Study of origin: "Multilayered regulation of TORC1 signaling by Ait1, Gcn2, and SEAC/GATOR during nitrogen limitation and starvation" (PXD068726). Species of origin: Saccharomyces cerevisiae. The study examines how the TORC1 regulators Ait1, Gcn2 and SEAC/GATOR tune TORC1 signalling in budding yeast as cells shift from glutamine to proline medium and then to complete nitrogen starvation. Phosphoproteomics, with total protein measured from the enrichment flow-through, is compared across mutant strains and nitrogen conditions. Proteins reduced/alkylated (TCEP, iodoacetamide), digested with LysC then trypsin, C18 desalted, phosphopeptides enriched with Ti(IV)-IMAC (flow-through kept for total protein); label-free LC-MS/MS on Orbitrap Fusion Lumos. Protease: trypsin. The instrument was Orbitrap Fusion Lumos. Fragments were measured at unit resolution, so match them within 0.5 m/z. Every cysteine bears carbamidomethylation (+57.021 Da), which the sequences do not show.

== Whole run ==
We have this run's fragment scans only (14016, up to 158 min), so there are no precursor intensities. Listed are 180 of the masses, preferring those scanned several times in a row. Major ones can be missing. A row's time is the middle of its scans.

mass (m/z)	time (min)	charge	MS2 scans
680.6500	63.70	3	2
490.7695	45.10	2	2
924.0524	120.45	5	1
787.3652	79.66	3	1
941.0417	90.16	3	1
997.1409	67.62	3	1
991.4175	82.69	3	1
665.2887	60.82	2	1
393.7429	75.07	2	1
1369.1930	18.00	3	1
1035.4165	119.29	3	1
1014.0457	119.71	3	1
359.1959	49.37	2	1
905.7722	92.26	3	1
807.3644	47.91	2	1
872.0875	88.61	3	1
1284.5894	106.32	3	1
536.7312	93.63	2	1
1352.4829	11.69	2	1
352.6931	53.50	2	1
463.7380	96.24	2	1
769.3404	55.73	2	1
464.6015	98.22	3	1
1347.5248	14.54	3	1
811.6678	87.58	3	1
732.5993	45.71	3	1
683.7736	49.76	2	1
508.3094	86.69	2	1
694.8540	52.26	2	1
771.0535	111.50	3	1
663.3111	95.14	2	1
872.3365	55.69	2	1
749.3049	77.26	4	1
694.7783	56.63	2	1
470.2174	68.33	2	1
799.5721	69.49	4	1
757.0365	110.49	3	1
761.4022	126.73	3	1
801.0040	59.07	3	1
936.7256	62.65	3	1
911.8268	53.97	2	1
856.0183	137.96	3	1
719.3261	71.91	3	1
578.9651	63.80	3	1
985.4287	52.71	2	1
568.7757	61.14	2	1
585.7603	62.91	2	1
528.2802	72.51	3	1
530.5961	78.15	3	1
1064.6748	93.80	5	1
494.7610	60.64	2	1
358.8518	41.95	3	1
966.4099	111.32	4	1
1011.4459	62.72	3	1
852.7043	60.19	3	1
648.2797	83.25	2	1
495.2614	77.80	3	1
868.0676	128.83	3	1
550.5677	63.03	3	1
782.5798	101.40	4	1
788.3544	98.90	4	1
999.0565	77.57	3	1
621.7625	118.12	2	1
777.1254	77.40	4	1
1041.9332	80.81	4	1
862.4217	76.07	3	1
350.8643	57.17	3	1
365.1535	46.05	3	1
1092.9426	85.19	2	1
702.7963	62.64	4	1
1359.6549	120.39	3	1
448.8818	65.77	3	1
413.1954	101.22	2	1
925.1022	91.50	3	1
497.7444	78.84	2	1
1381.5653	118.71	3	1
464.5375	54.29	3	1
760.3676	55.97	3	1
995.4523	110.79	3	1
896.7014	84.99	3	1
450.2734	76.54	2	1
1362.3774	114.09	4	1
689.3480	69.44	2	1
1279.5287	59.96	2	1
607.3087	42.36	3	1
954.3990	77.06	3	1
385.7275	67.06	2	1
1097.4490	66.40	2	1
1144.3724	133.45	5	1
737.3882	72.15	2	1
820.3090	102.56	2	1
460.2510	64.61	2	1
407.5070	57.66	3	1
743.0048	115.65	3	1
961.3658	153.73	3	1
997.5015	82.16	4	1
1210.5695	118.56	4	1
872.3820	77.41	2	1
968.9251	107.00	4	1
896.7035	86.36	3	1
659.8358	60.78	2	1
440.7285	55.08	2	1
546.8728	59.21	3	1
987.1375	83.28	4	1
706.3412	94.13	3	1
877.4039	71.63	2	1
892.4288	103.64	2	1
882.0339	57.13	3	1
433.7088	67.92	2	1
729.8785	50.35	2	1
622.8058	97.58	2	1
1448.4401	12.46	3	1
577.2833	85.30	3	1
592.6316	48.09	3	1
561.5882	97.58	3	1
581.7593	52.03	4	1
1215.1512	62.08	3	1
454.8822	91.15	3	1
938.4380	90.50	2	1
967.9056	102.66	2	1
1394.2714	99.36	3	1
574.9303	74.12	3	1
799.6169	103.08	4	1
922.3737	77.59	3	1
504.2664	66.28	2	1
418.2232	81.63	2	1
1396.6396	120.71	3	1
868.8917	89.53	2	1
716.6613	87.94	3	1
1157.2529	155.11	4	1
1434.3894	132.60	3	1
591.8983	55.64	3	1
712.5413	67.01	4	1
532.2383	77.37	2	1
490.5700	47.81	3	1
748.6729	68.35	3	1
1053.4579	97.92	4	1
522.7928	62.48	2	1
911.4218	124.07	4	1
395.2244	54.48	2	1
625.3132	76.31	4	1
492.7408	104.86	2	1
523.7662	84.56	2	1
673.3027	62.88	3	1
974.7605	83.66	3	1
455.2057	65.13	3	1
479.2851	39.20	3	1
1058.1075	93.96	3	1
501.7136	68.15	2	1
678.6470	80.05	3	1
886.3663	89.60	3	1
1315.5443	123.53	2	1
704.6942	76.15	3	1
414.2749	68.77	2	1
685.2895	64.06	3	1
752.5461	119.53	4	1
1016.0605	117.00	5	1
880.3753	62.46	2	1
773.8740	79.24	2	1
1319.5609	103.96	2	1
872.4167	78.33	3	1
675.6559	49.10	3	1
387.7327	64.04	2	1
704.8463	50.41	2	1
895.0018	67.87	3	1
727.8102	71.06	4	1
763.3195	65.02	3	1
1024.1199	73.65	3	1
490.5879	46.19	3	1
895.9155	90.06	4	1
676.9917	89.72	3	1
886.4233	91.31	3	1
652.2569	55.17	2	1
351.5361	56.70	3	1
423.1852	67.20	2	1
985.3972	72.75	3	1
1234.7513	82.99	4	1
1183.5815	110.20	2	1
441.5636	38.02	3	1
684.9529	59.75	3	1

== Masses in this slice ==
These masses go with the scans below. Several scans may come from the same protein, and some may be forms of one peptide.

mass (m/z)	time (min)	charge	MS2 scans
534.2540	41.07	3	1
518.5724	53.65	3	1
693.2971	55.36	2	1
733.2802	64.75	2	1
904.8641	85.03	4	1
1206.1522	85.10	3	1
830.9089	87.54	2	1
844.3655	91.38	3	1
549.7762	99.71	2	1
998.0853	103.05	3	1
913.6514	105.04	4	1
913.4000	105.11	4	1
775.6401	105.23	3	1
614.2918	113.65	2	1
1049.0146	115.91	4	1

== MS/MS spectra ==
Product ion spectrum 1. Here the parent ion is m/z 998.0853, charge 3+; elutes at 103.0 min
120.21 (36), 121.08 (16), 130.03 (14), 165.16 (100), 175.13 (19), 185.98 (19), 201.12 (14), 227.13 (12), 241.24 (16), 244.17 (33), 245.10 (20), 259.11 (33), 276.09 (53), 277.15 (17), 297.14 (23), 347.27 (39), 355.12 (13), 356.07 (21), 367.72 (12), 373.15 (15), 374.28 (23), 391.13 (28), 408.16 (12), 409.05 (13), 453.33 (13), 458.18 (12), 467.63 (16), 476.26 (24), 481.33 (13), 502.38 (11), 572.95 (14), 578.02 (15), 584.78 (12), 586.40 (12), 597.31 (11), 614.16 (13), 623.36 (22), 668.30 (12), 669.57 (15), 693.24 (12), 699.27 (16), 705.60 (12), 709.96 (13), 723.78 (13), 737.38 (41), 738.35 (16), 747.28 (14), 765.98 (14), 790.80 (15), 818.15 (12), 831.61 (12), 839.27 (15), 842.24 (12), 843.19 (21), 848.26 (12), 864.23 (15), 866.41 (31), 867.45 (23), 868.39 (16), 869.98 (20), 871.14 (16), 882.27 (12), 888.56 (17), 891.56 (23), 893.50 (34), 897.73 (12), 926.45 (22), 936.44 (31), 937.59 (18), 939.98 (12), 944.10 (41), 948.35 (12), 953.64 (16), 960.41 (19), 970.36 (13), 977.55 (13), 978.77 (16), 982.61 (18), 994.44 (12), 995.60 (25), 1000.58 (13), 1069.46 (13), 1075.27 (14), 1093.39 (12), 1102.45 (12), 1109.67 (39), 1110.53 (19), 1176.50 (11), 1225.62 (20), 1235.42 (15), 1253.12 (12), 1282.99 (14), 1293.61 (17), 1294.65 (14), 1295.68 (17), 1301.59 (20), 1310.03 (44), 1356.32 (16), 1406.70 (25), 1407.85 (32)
Rank 1: FQDEEQTEHLTELS[Phospho]DN[Deamidated]EENFEATR
Chance of being right: 0.45
Other contenders: FQDEEQTEHLTELS[Phospho]DNEENFEATR at M+1 (0.35)
Source protein: Condensin complex subunit 3 (YCG1, Q06680), if the peptide is right
Fragment assignments for the leading candidate: 175.13 y1+ | 347.27 y3+ | 476.26 y4+ | 623.36 y5+ | 737.38 y6+ | 866.41 y7+ | 995.60 y8+ | 1110.53 y9+ | 1225.62 y10+ | 818.15 y13++ | 1301.59 y21++ | 391.13 b3+ | 572.95 b9++ | 373.15 b3-H2O+ | 1176.50 b19-H2O++ | 259.11 b2-NH3+ or y2-NH3+ | 276.09 y2+ or b2+ | 1310.03 b22-H3PO4++ or y22-H3PO4++ | 120.21 imm. F | 738.35 y6+ isotope

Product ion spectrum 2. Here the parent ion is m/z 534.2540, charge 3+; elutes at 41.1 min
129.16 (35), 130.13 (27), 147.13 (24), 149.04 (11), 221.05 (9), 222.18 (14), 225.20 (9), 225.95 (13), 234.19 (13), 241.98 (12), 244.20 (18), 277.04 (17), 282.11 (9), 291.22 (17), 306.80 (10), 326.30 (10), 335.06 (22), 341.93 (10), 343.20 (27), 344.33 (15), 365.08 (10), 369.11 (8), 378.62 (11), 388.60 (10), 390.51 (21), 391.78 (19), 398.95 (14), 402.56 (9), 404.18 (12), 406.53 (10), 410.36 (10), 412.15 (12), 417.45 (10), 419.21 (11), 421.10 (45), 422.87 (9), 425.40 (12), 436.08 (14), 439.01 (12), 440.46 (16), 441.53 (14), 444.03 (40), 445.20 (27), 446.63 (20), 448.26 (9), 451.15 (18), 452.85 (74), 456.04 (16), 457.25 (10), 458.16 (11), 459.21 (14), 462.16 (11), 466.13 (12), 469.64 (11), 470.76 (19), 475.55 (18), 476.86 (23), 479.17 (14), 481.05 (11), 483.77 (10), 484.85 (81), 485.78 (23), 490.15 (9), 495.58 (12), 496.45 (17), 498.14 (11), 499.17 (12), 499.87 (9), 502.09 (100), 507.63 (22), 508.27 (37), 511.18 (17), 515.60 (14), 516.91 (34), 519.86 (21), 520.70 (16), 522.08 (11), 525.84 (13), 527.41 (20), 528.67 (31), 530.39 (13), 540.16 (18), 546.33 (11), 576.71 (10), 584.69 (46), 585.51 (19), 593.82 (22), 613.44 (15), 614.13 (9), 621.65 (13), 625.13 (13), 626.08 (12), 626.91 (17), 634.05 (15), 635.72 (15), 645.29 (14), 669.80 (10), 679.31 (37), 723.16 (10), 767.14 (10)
Rank 1: RT[Phospho]RSEAEQIDTSK
Chance of being right: 0.90
Source protein: Condensin complex subunit 3 (YCG1, Q06680)
Fragment assignments: 147.13 y1+ | 234.19 y2+ | 335.06 y3+ | 519.86 b8++ | 634.05 b10++ | 584.69 b10-H3PO4++ | 679.31 b12-H3PO4++ | 129.16 a1+ | 502.09 precursor-H3PO4+++ | 528.67 precursor-H2O+++

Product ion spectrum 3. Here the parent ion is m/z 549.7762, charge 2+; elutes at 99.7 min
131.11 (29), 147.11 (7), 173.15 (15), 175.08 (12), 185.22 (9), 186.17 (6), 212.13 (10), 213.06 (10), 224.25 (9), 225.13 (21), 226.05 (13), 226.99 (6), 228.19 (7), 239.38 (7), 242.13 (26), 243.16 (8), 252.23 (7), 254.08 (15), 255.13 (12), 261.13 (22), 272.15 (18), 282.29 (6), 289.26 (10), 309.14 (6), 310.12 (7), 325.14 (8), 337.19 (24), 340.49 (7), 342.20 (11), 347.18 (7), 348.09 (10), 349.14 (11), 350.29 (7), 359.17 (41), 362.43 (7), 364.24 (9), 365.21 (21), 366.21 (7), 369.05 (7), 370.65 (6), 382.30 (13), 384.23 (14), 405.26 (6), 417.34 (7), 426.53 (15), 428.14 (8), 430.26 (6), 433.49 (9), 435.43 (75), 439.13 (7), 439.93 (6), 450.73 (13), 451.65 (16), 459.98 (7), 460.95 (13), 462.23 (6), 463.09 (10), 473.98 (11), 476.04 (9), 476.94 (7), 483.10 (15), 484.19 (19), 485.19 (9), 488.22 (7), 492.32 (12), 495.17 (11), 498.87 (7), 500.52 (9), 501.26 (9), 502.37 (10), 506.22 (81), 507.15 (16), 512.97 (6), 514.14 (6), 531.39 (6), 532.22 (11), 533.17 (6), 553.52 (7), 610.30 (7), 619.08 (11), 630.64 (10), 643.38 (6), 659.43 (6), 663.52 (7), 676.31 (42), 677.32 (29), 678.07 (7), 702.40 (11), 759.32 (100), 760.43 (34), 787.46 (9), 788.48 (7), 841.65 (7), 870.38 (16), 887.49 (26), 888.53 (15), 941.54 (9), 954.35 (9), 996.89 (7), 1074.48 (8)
Rank 1: IQT[Phospho]GLFSPR
Chance of being right: 0.99
Source protein: Nitrosoguanidine resistance protein SNG1 (SNG1, P46950)
Fragment assignments: 175.08 y1+ | 272.15 y2+ | 359.17 y3+ | 506.22 y4+ | 310.12 y5++ | 676.31 y6+ | 242.13 b2+ | 488.22 y4-H2O+ | 759.32 y7-H3PO4+ | 887.49 y8-H3PO4+ | 225.13 b2-NH3+ | 325.14 b3-H3PO4+ | 405.26 b3-H2O+ | 462.23 b4-H2O+ | 463.09 b4-NH3+ | 495.17 b5-H3PO4+ | 507.15 y4+ isotope | 760.43 y7-H3PO4+ isotope | 888.53 y8-H3PO4+ isotope

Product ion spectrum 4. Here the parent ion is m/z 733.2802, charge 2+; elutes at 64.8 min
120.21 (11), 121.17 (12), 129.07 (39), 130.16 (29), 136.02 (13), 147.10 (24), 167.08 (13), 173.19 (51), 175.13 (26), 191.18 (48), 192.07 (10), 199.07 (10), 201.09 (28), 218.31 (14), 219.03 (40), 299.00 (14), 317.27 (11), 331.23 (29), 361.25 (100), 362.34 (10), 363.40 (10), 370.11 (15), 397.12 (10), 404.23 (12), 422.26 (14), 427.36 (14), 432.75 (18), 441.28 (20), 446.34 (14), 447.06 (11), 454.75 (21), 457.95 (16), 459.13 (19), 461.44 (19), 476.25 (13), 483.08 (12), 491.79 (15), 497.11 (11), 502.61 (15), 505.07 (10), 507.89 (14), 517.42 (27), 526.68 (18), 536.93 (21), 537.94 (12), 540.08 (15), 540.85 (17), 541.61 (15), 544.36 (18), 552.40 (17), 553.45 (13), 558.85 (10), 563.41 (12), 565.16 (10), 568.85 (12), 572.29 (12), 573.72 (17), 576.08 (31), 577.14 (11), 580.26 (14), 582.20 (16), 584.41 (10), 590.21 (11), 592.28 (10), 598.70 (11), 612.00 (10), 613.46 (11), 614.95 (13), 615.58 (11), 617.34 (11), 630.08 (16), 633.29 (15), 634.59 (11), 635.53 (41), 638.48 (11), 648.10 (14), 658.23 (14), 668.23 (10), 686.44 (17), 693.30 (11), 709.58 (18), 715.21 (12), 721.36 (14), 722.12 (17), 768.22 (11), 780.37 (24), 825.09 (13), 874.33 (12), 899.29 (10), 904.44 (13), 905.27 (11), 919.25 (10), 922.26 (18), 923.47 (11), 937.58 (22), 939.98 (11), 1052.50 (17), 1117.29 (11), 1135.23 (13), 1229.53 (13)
Rank 1: FAEGSGHS[Phospho]S[Phospho]DLAK
Chance of being right: 0.90
Source protein: Nitrosoguanidine resistance protein SNG1 (SNG1, P46950)
Fragment assignments: 147.10 y1+ | 218.31 y2+ | 331.23 y3+ | 446.34 y4+ | 780.37 y6+ | 219.03 b2+ | 1135.23 b10+ | 129.07 y1-H2O+ | 668.23 b7-H2O+ | 922.26 b9-H3PO4+ | 1117.29 b10-H2O+ | 576.08 b11-H3PO4++ | 191.18 a2+ | 201.09 b2-H2O+ or y2-NH3+

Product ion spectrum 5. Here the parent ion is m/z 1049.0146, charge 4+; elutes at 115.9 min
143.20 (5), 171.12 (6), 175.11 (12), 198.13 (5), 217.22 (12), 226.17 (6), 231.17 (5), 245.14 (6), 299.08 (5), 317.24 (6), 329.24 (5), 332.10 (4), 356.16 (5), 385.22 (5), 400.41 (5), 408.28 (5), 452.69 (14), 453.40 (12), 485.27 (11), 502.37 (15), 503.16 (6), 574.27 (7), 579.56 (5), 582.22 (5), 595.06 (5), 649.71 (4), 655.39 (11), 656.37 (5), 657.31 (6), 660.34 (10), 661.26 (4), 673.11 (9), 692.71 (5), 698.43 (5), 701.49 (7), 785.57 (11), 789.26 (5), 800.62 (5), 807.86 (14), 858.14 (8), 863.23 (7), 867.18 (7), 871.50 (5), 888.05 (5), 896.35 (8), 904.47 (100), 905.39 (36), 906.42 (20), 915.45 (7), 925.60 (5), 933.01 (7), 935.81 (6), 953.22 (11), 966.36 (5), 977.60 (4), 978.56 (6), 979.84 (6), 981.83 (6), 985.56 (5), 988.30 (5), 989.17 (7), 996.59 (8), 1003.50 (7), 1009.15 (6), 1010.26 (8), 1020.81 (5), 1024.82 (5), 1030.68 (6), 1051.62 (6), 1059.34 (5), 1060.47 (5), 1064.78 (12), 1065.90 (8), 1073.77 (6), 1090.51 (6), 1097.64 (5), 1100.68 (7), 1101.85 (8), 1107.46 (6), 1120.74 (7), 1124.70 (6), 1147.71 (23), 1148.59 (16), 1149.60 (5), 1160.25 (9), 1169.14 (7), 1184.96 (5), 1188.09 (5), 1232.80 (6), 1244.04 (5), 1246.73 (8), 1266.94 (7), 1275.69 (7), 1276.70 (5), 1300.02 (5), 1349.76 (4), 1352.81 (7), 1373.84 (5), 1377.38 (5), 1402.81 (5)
Rank 1: AVITNRPGSVS[Phospho]PIKS[Phospho]PTSNFTTNTTQSVGSVPFSAPTER
Chance of being right: 0.50
Source protein: Exocyst complex component SEC3 (SEC3, P33332), if the peptide is right
Fragment assignments: 175.11 y1+ | 502.37 y4+ | 660.34 y6+ | 904.47 y8+ | 452.69 y8++ | 1003.50 y9+ | 1090.51 y10+ | 1147.71 y11+ | 1246.73 y12+ | 171.12 b2+ | 385.22 b4+ | 655.39 b6+ | 485.27 y4-NH3+ | 785.57 b15-H3PO4++ | 656.37 b6+ isotope | 661.26 y6+ isotope | 905.39 y8+ isotope | 1148.59 y11+ isotope

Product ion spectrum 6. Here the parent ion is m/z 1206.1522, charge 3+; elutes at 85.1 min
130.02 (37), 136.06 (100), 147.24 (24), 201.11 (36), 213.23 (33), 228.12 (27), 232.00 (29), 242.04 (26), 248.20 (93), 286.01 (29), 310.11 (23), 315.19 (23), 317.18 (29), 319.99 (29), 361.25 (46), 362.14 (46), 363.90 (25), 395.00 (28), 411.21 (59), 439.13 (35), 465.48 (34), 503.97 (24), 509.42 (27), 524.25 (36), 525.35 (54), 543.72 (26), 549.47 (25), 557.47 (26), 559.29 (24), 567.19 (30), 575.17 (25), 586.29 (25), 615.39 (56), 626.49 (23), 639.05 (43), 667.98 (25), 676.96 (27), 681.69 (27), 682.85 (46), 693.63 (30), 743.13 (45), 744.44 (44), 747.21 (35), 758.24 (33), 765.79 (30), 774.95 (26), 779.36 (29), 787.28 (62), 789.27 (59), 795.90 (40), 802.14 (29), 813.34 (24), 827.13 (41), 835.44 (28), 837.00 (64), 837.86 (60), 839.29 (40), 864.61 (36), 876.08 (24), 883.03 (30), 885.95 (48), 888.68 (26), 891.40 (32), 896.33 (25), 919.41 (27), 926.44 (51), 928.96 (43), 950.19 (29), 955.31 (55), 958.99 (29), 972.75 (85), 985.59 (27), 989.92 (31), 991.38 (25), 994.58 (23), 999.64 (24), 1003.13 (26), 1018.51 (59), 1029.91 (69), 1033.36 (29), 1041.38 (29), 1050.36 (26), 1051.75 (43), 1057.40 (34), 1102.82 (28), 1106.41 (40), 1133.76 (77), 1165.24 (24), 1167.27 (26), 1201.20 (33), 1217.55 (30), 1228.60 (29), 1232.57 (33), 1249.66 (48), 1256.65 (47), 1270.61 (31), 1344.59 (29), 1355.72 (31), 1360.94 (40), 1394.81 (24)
Rank 1: KRGSSS[Phospho]FGNDDINNNDDDDDANEDDESAYLTK
Chance of being right: 0.40
Other contenders: KRGSS[Phospho]SFGNDDINNNDDDDDANEDDESAYLTK (0.35); KRGS[Phospho]SSFGNDDINNNDDDDDANEDDESAYLTK (0.25)
Source protein: SIT4-associating protein SAP155 (SAP155, P43612)
Fragment assignments for the leading candidate: 147.24 y1+ | 248.20 y2+ | 361.25 y3+ | 524.25 y4+ | 926.44 y8+ | 1041.38 y9+ | 1355.72 y12+ | 1344.59 b12+ | 958.99 b17++ | 1167.27 b21++ | 411.21 b4-H2O+ | 813.34 b7-NH3+ | 1018.51 b10-H3PO4+ | 567.19 b11-H3PO4++ | 136.06 imm. Y

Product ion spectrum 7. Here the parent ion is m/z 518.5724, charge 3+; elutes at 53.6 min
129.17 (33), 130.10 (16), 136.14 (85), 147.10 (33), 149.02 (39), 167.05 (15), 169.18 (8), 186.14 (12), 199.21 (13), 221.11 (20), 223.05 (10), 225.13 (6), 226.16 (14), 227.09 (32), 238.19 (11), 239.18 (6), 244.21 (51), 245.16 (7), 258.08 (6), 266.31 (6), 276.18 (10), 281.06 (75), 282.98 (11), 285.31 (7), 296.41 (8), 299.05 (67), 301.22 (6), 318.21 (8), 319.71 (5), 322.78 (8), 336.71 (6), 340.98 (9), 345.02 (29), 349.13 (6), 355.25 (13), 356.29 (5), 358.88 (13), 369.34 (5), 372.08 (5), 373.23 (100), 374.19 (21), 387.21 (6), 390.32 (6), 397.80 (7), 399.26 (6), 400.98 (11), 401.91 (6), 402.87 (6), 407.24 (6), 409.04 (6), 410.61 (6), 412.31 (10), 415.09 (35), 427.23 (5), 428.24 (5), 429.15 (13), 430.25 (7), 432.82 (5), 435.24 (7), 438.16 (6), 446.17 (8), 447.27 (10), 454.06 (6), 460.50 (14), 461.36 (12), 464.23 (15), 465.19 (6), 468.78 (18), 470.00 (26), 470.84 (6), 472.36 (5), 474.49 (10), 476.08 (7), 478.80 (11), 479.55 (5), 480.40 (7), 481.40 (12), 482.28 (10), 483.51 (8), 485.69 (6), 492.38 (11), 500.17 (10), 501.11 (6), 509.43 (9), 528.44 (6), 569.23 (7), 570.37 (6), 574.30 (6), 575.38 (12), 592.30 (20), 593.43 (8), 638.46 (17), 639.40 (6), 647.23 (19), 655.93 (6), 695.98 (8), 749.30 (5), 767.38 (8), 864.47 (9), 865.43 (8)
Rank 1: YGKDQPES[Phospho]PVPEK
Chance of being right: 0.98
Source protein: RNA exonuclease NGL2 (NGL2, Q03264)
Fragment assignments: 147.10 y1+ | 276.18 y2+ | 373.23 y3+ | 472.36 y4+ | 221.11 b2+ | 349.13 b3+ | 464.23 b4+ | 592.30 b5+ | 129.17 y1-H2O+ | 355.25 y3-H2O+ | 319.71 y6-H3PO4++ | 767.38 y7-H3PO4+ | 864.47 y8-H3PO4+ | 432.82 y8-H3PO4++ | 446.17 b4-H2O+ | 574.30 b5-H2O+ | 136.14 imm. Y | 374.19 y3+ isotope | 465.19 b4+ isotope | 593.43 b5+ isotope

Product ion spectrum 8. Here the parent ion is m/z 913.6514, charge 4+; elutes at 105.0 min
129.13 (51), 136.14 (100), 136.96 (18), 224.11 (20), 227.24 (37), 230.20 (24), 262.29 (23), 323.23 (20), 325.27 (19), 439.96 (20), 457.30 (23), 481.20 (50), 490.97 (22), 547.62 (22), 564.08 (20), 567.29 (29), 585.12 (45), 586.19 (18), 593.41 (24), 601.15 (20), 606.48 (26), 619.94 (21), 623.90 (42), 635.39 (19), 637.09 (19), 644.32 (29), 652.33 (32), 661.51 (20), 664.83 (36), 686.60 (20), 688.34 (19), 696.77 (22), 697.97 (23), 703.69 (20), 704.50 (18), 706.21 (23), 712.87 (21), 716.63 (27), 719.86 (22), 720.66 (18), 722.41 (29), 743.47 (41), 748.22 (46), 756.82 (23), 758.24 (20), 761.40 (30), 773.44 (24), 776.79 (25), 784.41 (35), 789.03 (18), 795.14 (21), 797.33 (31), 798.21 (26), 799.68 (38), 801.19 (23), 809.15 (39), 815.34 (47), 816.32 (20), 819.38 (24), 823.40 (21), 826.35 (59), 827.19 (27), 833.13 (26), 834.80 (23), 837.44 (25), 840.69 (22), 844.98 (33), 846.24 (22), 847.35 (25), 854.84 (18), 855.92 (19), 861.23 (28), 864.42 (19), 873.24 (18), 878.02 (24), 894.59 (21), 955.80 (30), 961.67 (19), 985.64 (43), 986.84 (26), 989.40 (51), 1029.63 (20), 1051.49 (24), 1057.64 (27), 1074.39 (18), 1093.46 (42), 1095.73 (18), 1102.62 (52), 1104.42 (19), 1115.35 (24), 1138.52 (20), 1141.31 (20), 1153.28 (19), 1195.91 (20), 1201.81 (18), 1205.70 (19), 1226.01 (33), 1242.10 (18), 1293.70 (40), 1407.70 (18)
Rank 1: KLPEDDQYLY[Phospho]SDDT[Phospho]NSSIIAEEELHHSVDK at M+1
Chance of being right: 0.15
Other contenders: KLPEDDQYLYSDDTNS[Phospho]S[Phospho]IIAEEELHHSVDK at M+1 (0.15); KLPEDDQYLY[Phospho]S[Phospho]DDTNSSIIAEEELHHSVDK at M+1 (0.10); KLPEDDQYLYS[Phospho]DDT[Phospho]NSSIIAEEELHHSVDK at M+1 (0.10)
Source protein: Vitamin H transporter (VHT1, P53241), if the peptide is right
Fragment assignments for the leading candidate: 262.29 y2+ | 585.12 y5+ | 722.41 y6+ | 1093.46 y9+ | 1293.70 y11+ | 847.35 y15++ | 826.35 b7+ | 989.40 b8+ | 1102.62 b9+ | 129.13 y1-H2O+ | 567.29 y5-H2O+ | 1226.01 y21-H3PO4++ | 224.11 b2-H2O+ | 136.14 imm. Y | 586.19 y5+ isotope | 827.19 b7+ isotope

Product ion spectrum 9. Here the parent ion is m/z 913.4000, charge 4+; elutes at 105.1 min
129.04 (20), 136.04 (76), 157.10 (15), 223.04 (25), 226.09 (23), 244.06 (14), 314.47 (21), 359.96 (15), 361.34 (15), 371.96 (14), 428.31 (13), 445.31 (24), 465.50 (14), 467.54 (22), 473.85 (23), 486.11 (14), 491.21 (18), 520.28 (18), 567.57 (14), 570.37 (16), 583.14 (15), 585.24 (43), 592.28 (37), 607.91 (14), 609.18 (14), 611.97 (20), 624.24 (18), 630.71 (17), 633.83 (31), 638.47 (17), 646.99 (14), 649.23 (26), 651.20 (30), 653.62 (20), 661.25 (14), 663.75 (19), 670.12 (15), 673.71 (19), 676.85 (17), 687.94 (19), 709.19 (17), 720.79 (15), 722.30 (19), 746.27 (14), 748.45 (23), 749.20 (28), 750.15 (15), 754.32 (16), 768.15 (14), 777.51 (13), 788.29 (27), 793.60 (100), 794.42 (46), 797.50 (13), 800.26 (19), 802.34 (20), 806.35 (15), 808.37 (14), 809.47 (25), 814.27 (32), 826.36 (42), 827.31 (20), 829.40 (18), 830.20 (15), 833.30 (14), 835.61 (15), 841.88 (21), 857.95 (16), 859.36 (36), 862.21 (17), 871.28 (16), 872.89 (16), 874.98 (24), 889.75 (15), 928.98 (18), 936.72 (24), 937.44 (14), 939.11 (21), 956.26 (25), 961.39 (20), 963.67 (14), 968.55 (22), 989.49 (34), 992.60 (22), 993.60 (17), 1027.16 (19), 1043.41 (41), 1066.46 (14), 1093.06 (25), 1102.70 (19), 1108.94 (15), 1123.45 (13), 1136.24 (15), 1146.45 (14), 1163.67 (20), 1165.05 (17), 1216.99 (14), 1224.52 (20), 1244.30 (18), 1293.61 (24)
Rank 1: KLPEDDQYLYSDDT[Phospho]NSS[Phospho]IIAEEELHHSVDK
Chance of being right: 0.25
Other contenders: KLPEDDQYLYSDDTNS[Phospho]S[Phospho]IIAEEELHHSVDK (0.15); KLPEDDQYLYSDDT[Phospho]NS[Phospho]SIIAEEELHHSVDK (0.15); KLPEDDQYLYS[Phospho]DDTNSS[Phospho]IIAEEELHHSVDK (0.10)
Source protein: Vitamin H transporter (VHT1, P53241), if the peptide is right
Fragment assignments for the leading candidate: 585.24 y5+ | 722.30 y6+ | 1293.61 y11+ | 592.28 y15+++ | 826.36 b7+ | 989.49 b8+ | 676.85 b11++ | 1066.46 b17++ | 129.04 y1-H2O+ | 244.06 y2-H2O+ | 1043.41 y18-H3PO4++ | 808.37 b7-H2O+ | 833.30 b14-H3PO4++ | 961.39 a8+ | 136.04 imm. Y | 827.31 b7+ isotope

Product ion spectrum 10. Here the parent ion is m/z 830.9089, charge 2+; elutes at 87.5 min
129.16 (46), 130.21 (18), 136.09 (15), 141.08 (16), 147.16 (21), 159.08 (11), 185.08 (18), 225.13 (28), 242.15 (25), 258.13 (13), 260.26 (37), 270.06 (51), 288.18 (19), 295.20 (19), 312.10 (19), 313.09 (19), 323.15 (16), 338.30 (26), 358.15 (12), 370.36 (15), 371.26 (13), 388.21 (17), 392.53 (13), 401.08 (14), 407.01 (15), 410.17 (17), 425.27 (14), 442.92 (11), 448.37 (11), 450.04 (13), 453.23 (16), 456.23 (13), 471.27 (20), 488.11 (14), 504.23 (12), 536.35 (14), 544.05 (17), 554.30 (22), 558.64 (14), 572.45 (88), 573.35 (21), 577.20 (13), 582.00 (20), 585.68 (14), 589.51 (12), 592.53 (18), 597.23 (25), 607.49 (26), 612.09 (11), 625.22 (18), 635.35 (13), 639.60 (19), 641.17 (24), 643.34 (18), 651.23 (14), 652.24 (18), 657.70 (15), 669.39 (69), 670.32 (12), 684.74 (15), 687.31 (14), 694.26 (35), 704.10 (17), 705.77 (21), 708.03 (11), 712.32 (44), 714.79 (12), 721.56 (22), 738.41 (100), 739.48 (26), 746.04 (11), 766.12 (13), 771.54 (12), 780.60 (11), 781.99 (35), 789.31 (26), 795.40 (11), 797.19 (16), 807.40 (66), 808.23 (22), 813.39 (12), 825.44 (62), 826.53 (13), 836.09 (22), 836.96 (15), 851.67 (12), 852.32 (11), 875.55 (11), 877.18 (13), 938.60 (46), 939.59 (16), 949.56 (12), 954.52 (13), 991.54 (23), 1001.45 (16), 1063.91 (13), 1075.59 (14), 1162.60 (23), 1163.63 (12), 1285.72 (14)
Rank 1: ASELSHSLPS[Phospho]PSQIK
Chance of being right: 0.95
Source protein: Transcription initiation factor TFIID subunit 4 (TAF4, P50105)
Fragment assignments: 147.16 y1+ | 388.21 y3+ | 572.45 y5+ | 949.56 y8+ | 159.08 b2+ | 288.18 b3+ | 401.08 b4+ | 488.11 b5+ | 625.22 b6+ | 712.32 b7+ | 825.44 b8+ | 129.16 y1-H2O+ | 242.15 y2-H2O+ | 738.41 y7-H3PO4+ | 851.67 y8-H3PO4+ | 938.60 y9-H3PO4+ | 1075.59 y10-H3PO4+ | 1162.60 y11-H3PO4+ | 141.08 b2-H2O+ | 270.06 b3-H2O+ | 694.26 b7-H2O+ | 807.40 b8-H2O+ | 991.54 b10-H3PO4+ | 260.26 y2+ or a3+ | 781.99 precursor-H3PO4++ | 573.35 y5+ isotope | 808.23 b8-H2O+ isotope | 826.53 b8+ isotope | 939.59 y9-H3PO4+ isotope | 1163.63 y11-H3PO4+ isotope

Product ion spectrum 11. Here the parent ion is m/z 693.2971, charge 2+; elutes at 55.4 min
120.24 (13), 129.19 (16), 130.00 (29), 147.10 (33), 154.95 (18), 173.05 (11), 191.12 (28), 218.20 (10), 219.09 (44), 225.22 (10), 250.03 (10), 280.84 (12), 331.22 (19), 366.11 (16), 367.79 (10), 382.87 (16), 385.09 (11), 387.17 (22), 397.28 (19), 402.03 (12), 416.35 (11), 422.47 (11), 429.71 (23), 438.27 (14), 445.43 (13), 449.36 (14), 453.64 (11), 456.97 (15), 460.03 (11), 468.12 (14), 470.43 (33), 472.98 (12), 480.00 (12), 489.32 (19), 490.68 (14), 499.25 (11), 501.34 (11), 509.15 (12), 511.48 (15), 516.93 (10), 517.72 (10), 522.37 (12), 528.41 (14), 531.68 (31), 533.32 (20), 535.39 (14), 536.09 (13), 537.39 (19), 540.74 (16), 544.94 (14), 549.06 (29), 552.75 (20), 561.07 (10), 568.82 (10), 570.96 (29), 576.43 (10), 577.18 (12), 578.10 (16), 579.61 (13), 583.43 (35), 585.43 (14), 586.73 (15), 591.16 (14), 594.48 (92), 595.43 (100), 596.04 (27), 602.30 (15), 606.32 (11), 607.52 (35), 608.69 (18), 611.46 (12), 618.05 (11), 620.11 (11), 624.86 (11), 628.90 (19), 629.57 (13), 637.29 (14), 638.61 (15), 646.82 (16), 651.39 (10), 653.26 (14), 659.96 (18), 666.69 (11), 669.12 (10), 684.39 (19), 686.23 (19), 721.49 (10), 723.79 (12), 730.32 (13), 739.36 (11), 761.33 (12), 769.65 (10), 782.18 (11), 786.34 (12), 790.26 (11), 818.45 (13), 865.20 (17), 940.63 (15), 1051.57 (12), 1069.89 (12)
Relative to scan 4, this peptide measures about 79.97 Da lighter. Shared peaks include scan 4's b2+, y1+, y2+ and y3+.
Rank 1: FAEGSGHS[Phospho]SDLAK
Chance of being right: 0.70
Other contenders: FAEGSGHSS[Phospho]DLAK (0.15); FAEGS[Phospho]GHSSDLAK (0.10)
Source protein: Nitrosoguanidine resistance protein SNG1 (SNG1, P46950)
Fragment assignments for the leading candidate: 147.10 y1+ | 218.20 y2+ | 331.22 y3+ | 533.32 y5+ | 219.09 b2+ | 686.23 b7+ | 602.30 y6-H3PO4+ | 739.36 y7-H3PO4+ | 387.17 b4-H2O+ | 191.12 a2+ | 684.39 precursor-H2O++

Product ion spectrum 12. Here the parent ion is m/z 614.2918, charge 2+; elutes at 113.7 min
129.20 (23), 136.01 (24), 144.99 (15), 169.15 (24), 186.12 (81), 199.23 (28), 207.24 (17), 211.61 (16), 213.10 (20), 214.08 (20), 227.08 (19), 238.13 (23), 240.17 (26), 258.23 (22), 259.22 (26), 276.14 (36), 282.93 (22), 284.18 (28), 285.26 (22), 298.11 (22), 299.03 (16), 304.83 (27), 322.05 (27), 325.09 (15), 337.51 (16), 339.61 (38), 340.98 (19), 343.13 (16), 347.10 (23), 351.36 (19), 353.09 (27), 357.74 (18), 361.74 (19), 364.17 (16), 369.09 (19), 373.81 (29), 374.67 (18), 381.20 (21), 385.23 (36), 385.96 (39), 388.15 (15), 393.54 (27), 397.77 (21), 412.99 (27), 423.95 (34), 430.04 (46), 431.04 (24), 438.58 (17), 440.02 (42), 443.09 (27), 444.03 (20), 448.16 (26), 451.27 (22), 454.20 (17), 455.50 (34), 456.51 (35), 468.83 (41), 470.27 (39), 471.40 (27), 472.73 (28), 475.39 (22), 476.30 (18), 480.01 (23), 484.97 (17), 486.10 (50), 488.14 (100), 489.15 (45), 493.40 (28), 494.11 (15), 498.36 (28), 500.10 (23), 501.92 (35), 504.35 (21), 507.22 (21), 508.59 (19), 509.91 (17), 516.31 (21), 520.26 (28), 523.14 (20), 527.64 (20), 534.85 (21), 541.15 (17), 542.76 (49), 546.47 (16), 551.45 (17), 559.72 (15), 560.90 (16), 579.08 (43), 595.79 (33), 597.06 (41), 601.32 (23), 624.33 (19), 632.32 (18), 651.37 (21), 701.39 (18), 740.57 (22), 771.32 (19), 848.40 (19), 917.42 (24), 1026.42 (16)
Rank 1: NVS[Phospho]FVLPDEK
Chance of being right: 0.99
Source protein: Condensin complex subunit 3 (YCG1, Q06680)
Fragment assignments: 276.14 y2+ | 488.14 y4+ | 601.32 y5+ | 214.08 b2+ | 381.20 b3+ | 129.20 y1-H2O+ | 364.17 b3-NH3+ | 430.04 b4-H3PO4+ | 186.12 a2+ | 353.09 a3+ | 500.10 a4+

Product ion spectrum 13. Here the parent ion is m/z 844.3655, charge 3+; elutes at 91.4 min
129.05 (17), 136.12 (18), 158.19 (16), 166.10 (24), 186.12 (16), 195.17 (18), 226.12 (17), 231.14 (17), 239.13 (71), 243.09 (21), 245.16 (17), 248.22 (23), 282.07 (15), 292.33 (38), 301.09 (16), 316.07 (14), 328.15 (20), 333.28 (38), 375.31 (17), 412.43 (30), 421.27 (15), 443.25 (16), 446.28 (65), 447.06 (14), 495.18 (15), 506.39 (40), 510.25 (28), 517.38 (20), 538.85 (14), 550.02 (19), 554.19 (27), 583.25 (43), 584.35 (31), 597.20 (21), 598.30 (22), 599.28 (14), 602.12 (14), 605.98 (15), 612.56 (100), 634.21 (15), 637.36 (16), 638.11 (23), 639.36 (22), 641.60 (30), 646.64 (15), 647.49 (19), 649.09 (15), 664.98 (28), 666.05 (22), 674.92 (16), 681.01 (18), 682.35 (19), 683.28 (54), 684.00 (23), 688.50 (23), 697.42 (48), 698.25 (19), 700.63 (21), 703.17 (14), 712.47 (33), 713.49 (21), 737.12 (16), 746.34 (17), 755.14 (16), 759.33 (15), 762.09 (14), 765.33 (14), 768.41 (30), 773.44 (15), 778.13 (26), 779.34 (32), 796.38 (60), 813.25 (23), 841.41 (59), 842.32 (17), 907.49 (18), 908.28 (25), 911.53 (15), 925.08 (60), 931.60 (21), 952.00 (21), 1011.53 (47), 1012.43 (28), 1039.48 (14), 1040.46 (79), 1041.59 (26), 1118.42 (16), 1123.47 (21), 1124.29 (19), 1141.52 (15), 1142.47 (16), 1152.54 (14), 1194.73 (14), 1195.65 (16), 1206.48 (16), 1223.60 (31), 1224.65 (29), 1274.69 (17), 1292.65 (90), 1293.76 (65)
Rank 1: HTAEDELEDTPS[Phospho]DGIEEHLSAR
Chance of being right: 0.95
Source protein: Cold sensitive U2 snRNA suppressor 1 (CUS1, Q02554)
Fragment assignments: 333.28 y3+ | 446.28 y4+ | 583.25 y5+ | 292.33 y5++ | 712.47 y6+ | 841.41 y7+ | 1011.53 y9+ | 506.39 y9++ | 647.49 y11++ | 746.34 y13++ | 925.08 y16++ | 239.13 b2+ | 554.19 b5+ | 683.28 b6+ | 796.38 b7+ | 1040.46 b9+ | 1141.52 b10+ | 598.30 y11-H3PO4++ | 1292.65 y12-H3PO4+ | 697.42 y13-H3PO4++ | 1123.47 b10-H2O+ | 768.41 a7+ | 421.27 y7++ or b4-H2O+ | 842.32 y7+ isotope | 1012.43 y9+ isotope | 1041.59 b9+ isotope | 1293.76 y12-H3PO4+ isotope

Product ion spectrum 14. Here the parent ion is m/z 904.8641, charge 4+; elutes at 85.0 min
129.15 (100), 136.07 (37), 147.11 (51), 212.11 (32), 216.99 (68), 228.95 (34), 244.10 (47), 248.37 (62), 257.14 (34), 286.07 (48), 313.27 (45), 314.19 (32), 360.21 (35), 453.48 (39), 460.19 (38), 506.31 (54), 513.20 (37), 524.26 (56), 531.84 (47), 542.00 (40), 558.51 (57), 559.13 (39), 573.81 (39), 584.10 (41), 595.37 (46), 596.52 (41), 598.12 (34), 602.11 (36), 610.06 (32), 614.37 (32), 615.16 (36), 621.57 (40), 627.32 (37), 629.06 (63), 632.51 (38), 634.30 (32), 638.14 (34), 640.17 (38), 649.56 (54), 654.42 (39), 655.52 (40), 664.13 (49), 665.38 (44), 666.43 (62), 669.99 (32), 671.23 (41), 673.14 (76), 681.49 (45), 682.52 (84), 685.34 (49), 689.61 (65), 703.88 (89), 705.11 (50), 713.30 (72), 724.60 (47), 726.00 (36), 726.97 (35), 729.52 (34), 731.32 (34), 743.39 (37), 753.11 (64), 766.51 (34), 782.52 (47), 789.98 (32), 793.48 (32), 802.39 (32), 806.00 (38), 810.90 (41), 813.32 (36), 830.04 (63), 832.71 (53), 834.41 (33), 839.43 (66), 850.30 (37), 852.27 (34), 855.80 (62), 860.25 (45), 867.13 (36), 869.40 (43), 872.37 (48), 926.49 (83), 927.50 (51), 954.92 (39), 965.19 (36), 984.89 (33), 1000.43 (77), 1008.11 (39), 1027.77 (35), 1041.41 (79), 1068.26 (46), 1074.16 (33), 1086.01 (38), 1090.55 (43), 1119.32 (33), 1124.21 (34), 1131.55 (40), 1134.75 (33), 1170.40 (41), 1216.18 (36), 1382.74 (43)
Rank 1: KRGSSS[Phospho]FGNDDINNNDDDDDANEDDESAYLTK
Chance of being right: 0.35
Other contenders: KRGS[Phospho]SSFGNDDINNNDDDDDANEDDESAYLTK (0.35); KRGSS[Phospho]SFGNDDINNNDDDDDANEDDESAYLTK (0.30)
Source protein: SIT4-associating protein SAP155 (SAP155, P43612)
Fragment assignments for the leading candidate: 147.11 y1+ | 524.26 y4+ | 595.37 y5+ | 682.52 y6+ | 926.49 y8+ | 1041.41 y9+ | 1170.40 y10+ | 1074.16 b19++ | 1131.55 b20++ | 257.14 a2+ | 136.07 imm. Y | 927.50 y8+ isotope

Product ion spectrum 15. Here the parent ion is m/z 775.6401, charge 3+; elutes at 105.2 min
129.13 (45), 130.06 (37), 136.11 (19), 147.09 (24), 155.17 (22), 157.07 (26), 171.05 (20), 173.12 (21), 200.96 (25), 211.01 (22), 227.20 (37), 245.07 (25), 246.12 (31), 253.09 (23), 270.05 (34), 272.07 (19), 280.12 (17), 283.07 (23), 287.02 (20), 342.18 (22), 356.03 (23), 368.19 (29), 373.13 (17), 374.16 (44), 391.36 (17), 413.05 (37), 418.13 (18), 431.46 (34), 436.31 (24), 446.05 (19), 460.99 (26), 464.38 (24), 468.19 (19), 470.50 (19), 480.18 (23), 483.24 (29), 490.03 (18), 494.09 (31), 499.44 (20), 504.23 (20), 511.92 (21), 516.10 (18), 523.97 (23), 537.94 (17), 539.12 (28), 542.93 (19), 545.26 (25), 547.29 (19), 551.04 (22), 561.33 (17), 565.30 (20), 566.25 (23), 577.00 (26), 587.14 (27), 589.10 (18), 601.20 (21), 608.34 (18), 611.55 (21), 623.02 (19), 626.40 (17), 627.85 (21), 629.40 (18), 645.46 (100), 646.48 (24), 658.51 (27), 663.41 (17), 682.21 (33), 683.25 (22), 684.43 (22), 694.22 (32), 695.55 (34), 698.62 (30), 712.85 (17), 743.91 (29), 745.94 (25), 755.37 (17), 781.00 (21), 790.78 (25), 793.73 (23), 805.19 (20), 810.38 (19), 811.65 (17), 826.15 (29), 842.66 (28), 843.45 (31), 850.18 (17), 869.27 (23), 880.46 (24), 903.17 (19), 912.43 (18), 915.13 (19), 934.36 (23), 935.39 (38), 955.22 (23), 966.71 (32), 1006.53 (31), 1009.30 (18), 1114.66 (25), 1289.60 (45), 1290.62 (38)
Rank 1: GTS[Phospho]DSLDS[Phospho]IPEEYSHGDEVK
Chance of being right: 0.35
Other contenders: GT[Phospho]SDSLDS[Phospho]IPEEYSHGDEVK (0.30); GTSDS[Phospho]LDS[Phospho]IPEEYSHGDEVK (0.20)
Source protein: SIT4-associating protein SAP155 (SAP155, P43612)
Fragment assignments for the leading candidate: 147.09 y1+ | 246.12 y2+ | 547.29 y5+ | 934.36 y8+ | 1289.60 y11+ | 645.46 y11++ | 129.13 y1-H2O+ | 136.11 imm. Y | 1290.62 y11+ isotope

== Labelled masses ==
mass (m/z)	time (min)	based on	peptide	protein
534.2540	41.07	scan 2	RT[Phospho]RSEAEQIDTSK	YCG1
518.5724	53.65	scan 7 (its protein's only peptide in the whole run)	YGKDQPES[Phospho]PVPEK	NGL2 (rests on one peptide)
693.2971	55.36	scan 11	FAEGSGHS[Phospho]SDLAK (site uncertain)	SNG1
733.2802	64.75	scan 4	FAEGSGHS[Phospho]S[Phospho]DLAK	SNG1
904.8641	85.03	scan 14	KRGSSS[Phospho]FGNDDINNNDDDDDANEDDESAYLTK (site uncertain)	SAP155
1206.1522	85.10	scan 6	KRGSSS[Phospho]FGNDDINNNDDDDDANEDDESAYLTK (site uncertain)	SAP155
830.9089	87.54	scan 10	ASELSHSLPS[Phospho]PSQIK	TAF4
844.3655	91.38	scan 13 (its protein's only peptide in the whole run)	HTAEDELEDTPS[Phospho]DGIEEHLSAR	CUS1 (rests on one peptide)
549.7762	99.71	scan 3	IQT[Phospho]GLFSPR	SNG1
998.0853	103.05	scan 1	FQDEEQTEHLTELS[Phospho]DN[Deamidated]EENFEATR (only a guess)	YCG1, if the peptide is right
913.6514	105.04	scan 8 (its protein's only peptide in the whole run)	KLPEDDQYLY[Phospho]SDDT[Phospho]NSSIIAEEELHHSVDK at M+1 (only a guess)	VHT1, if the peptide is right (rests on one peptide)
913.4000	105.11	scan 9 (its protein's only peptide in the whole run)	KLPEDDQYLYSDDT[Phospho]NSS[Phospho]IIAEEELHHSVDK (only a guess)	VHT1, if the peptide is right (rests on one peptide)
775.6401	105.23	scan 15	GTS[Phospho]DSLDS[Phospho]IPEEYSHGDEVK (site uncertain)	SAP155
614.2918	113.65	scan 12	NVS[Phospho]FVLPDEK	YCG1
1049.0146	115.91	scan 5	AVITNRPGSVS[Phospho]PIKS[Phospho]PTSNFTTNTTQSVGSVPFSAPTER (uncertain)	SEC3, if the peptide is right

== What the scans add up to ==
- Scans 2 and 12: 2 peptides of Condensin complex subunit 3 (YCG1, Q06680). These scans cover residues 978-990 and 1006-1015 of its 1035 residues. Scan 1 may belong here too.
- Scans 3, 4 and 11: 2 peptides of Nitrosoguanidine resistance protein SNG1 (SNG1, P46950). These scans cover residues 38-50 and 89-97 of its 547 residues.
- Scans 6, 14 and 15: 2 peptides of SIT4-associating protein SAP155 (SAP155, P43612). These scans cover residues 51-70 and 250-281 of its 1002 residues.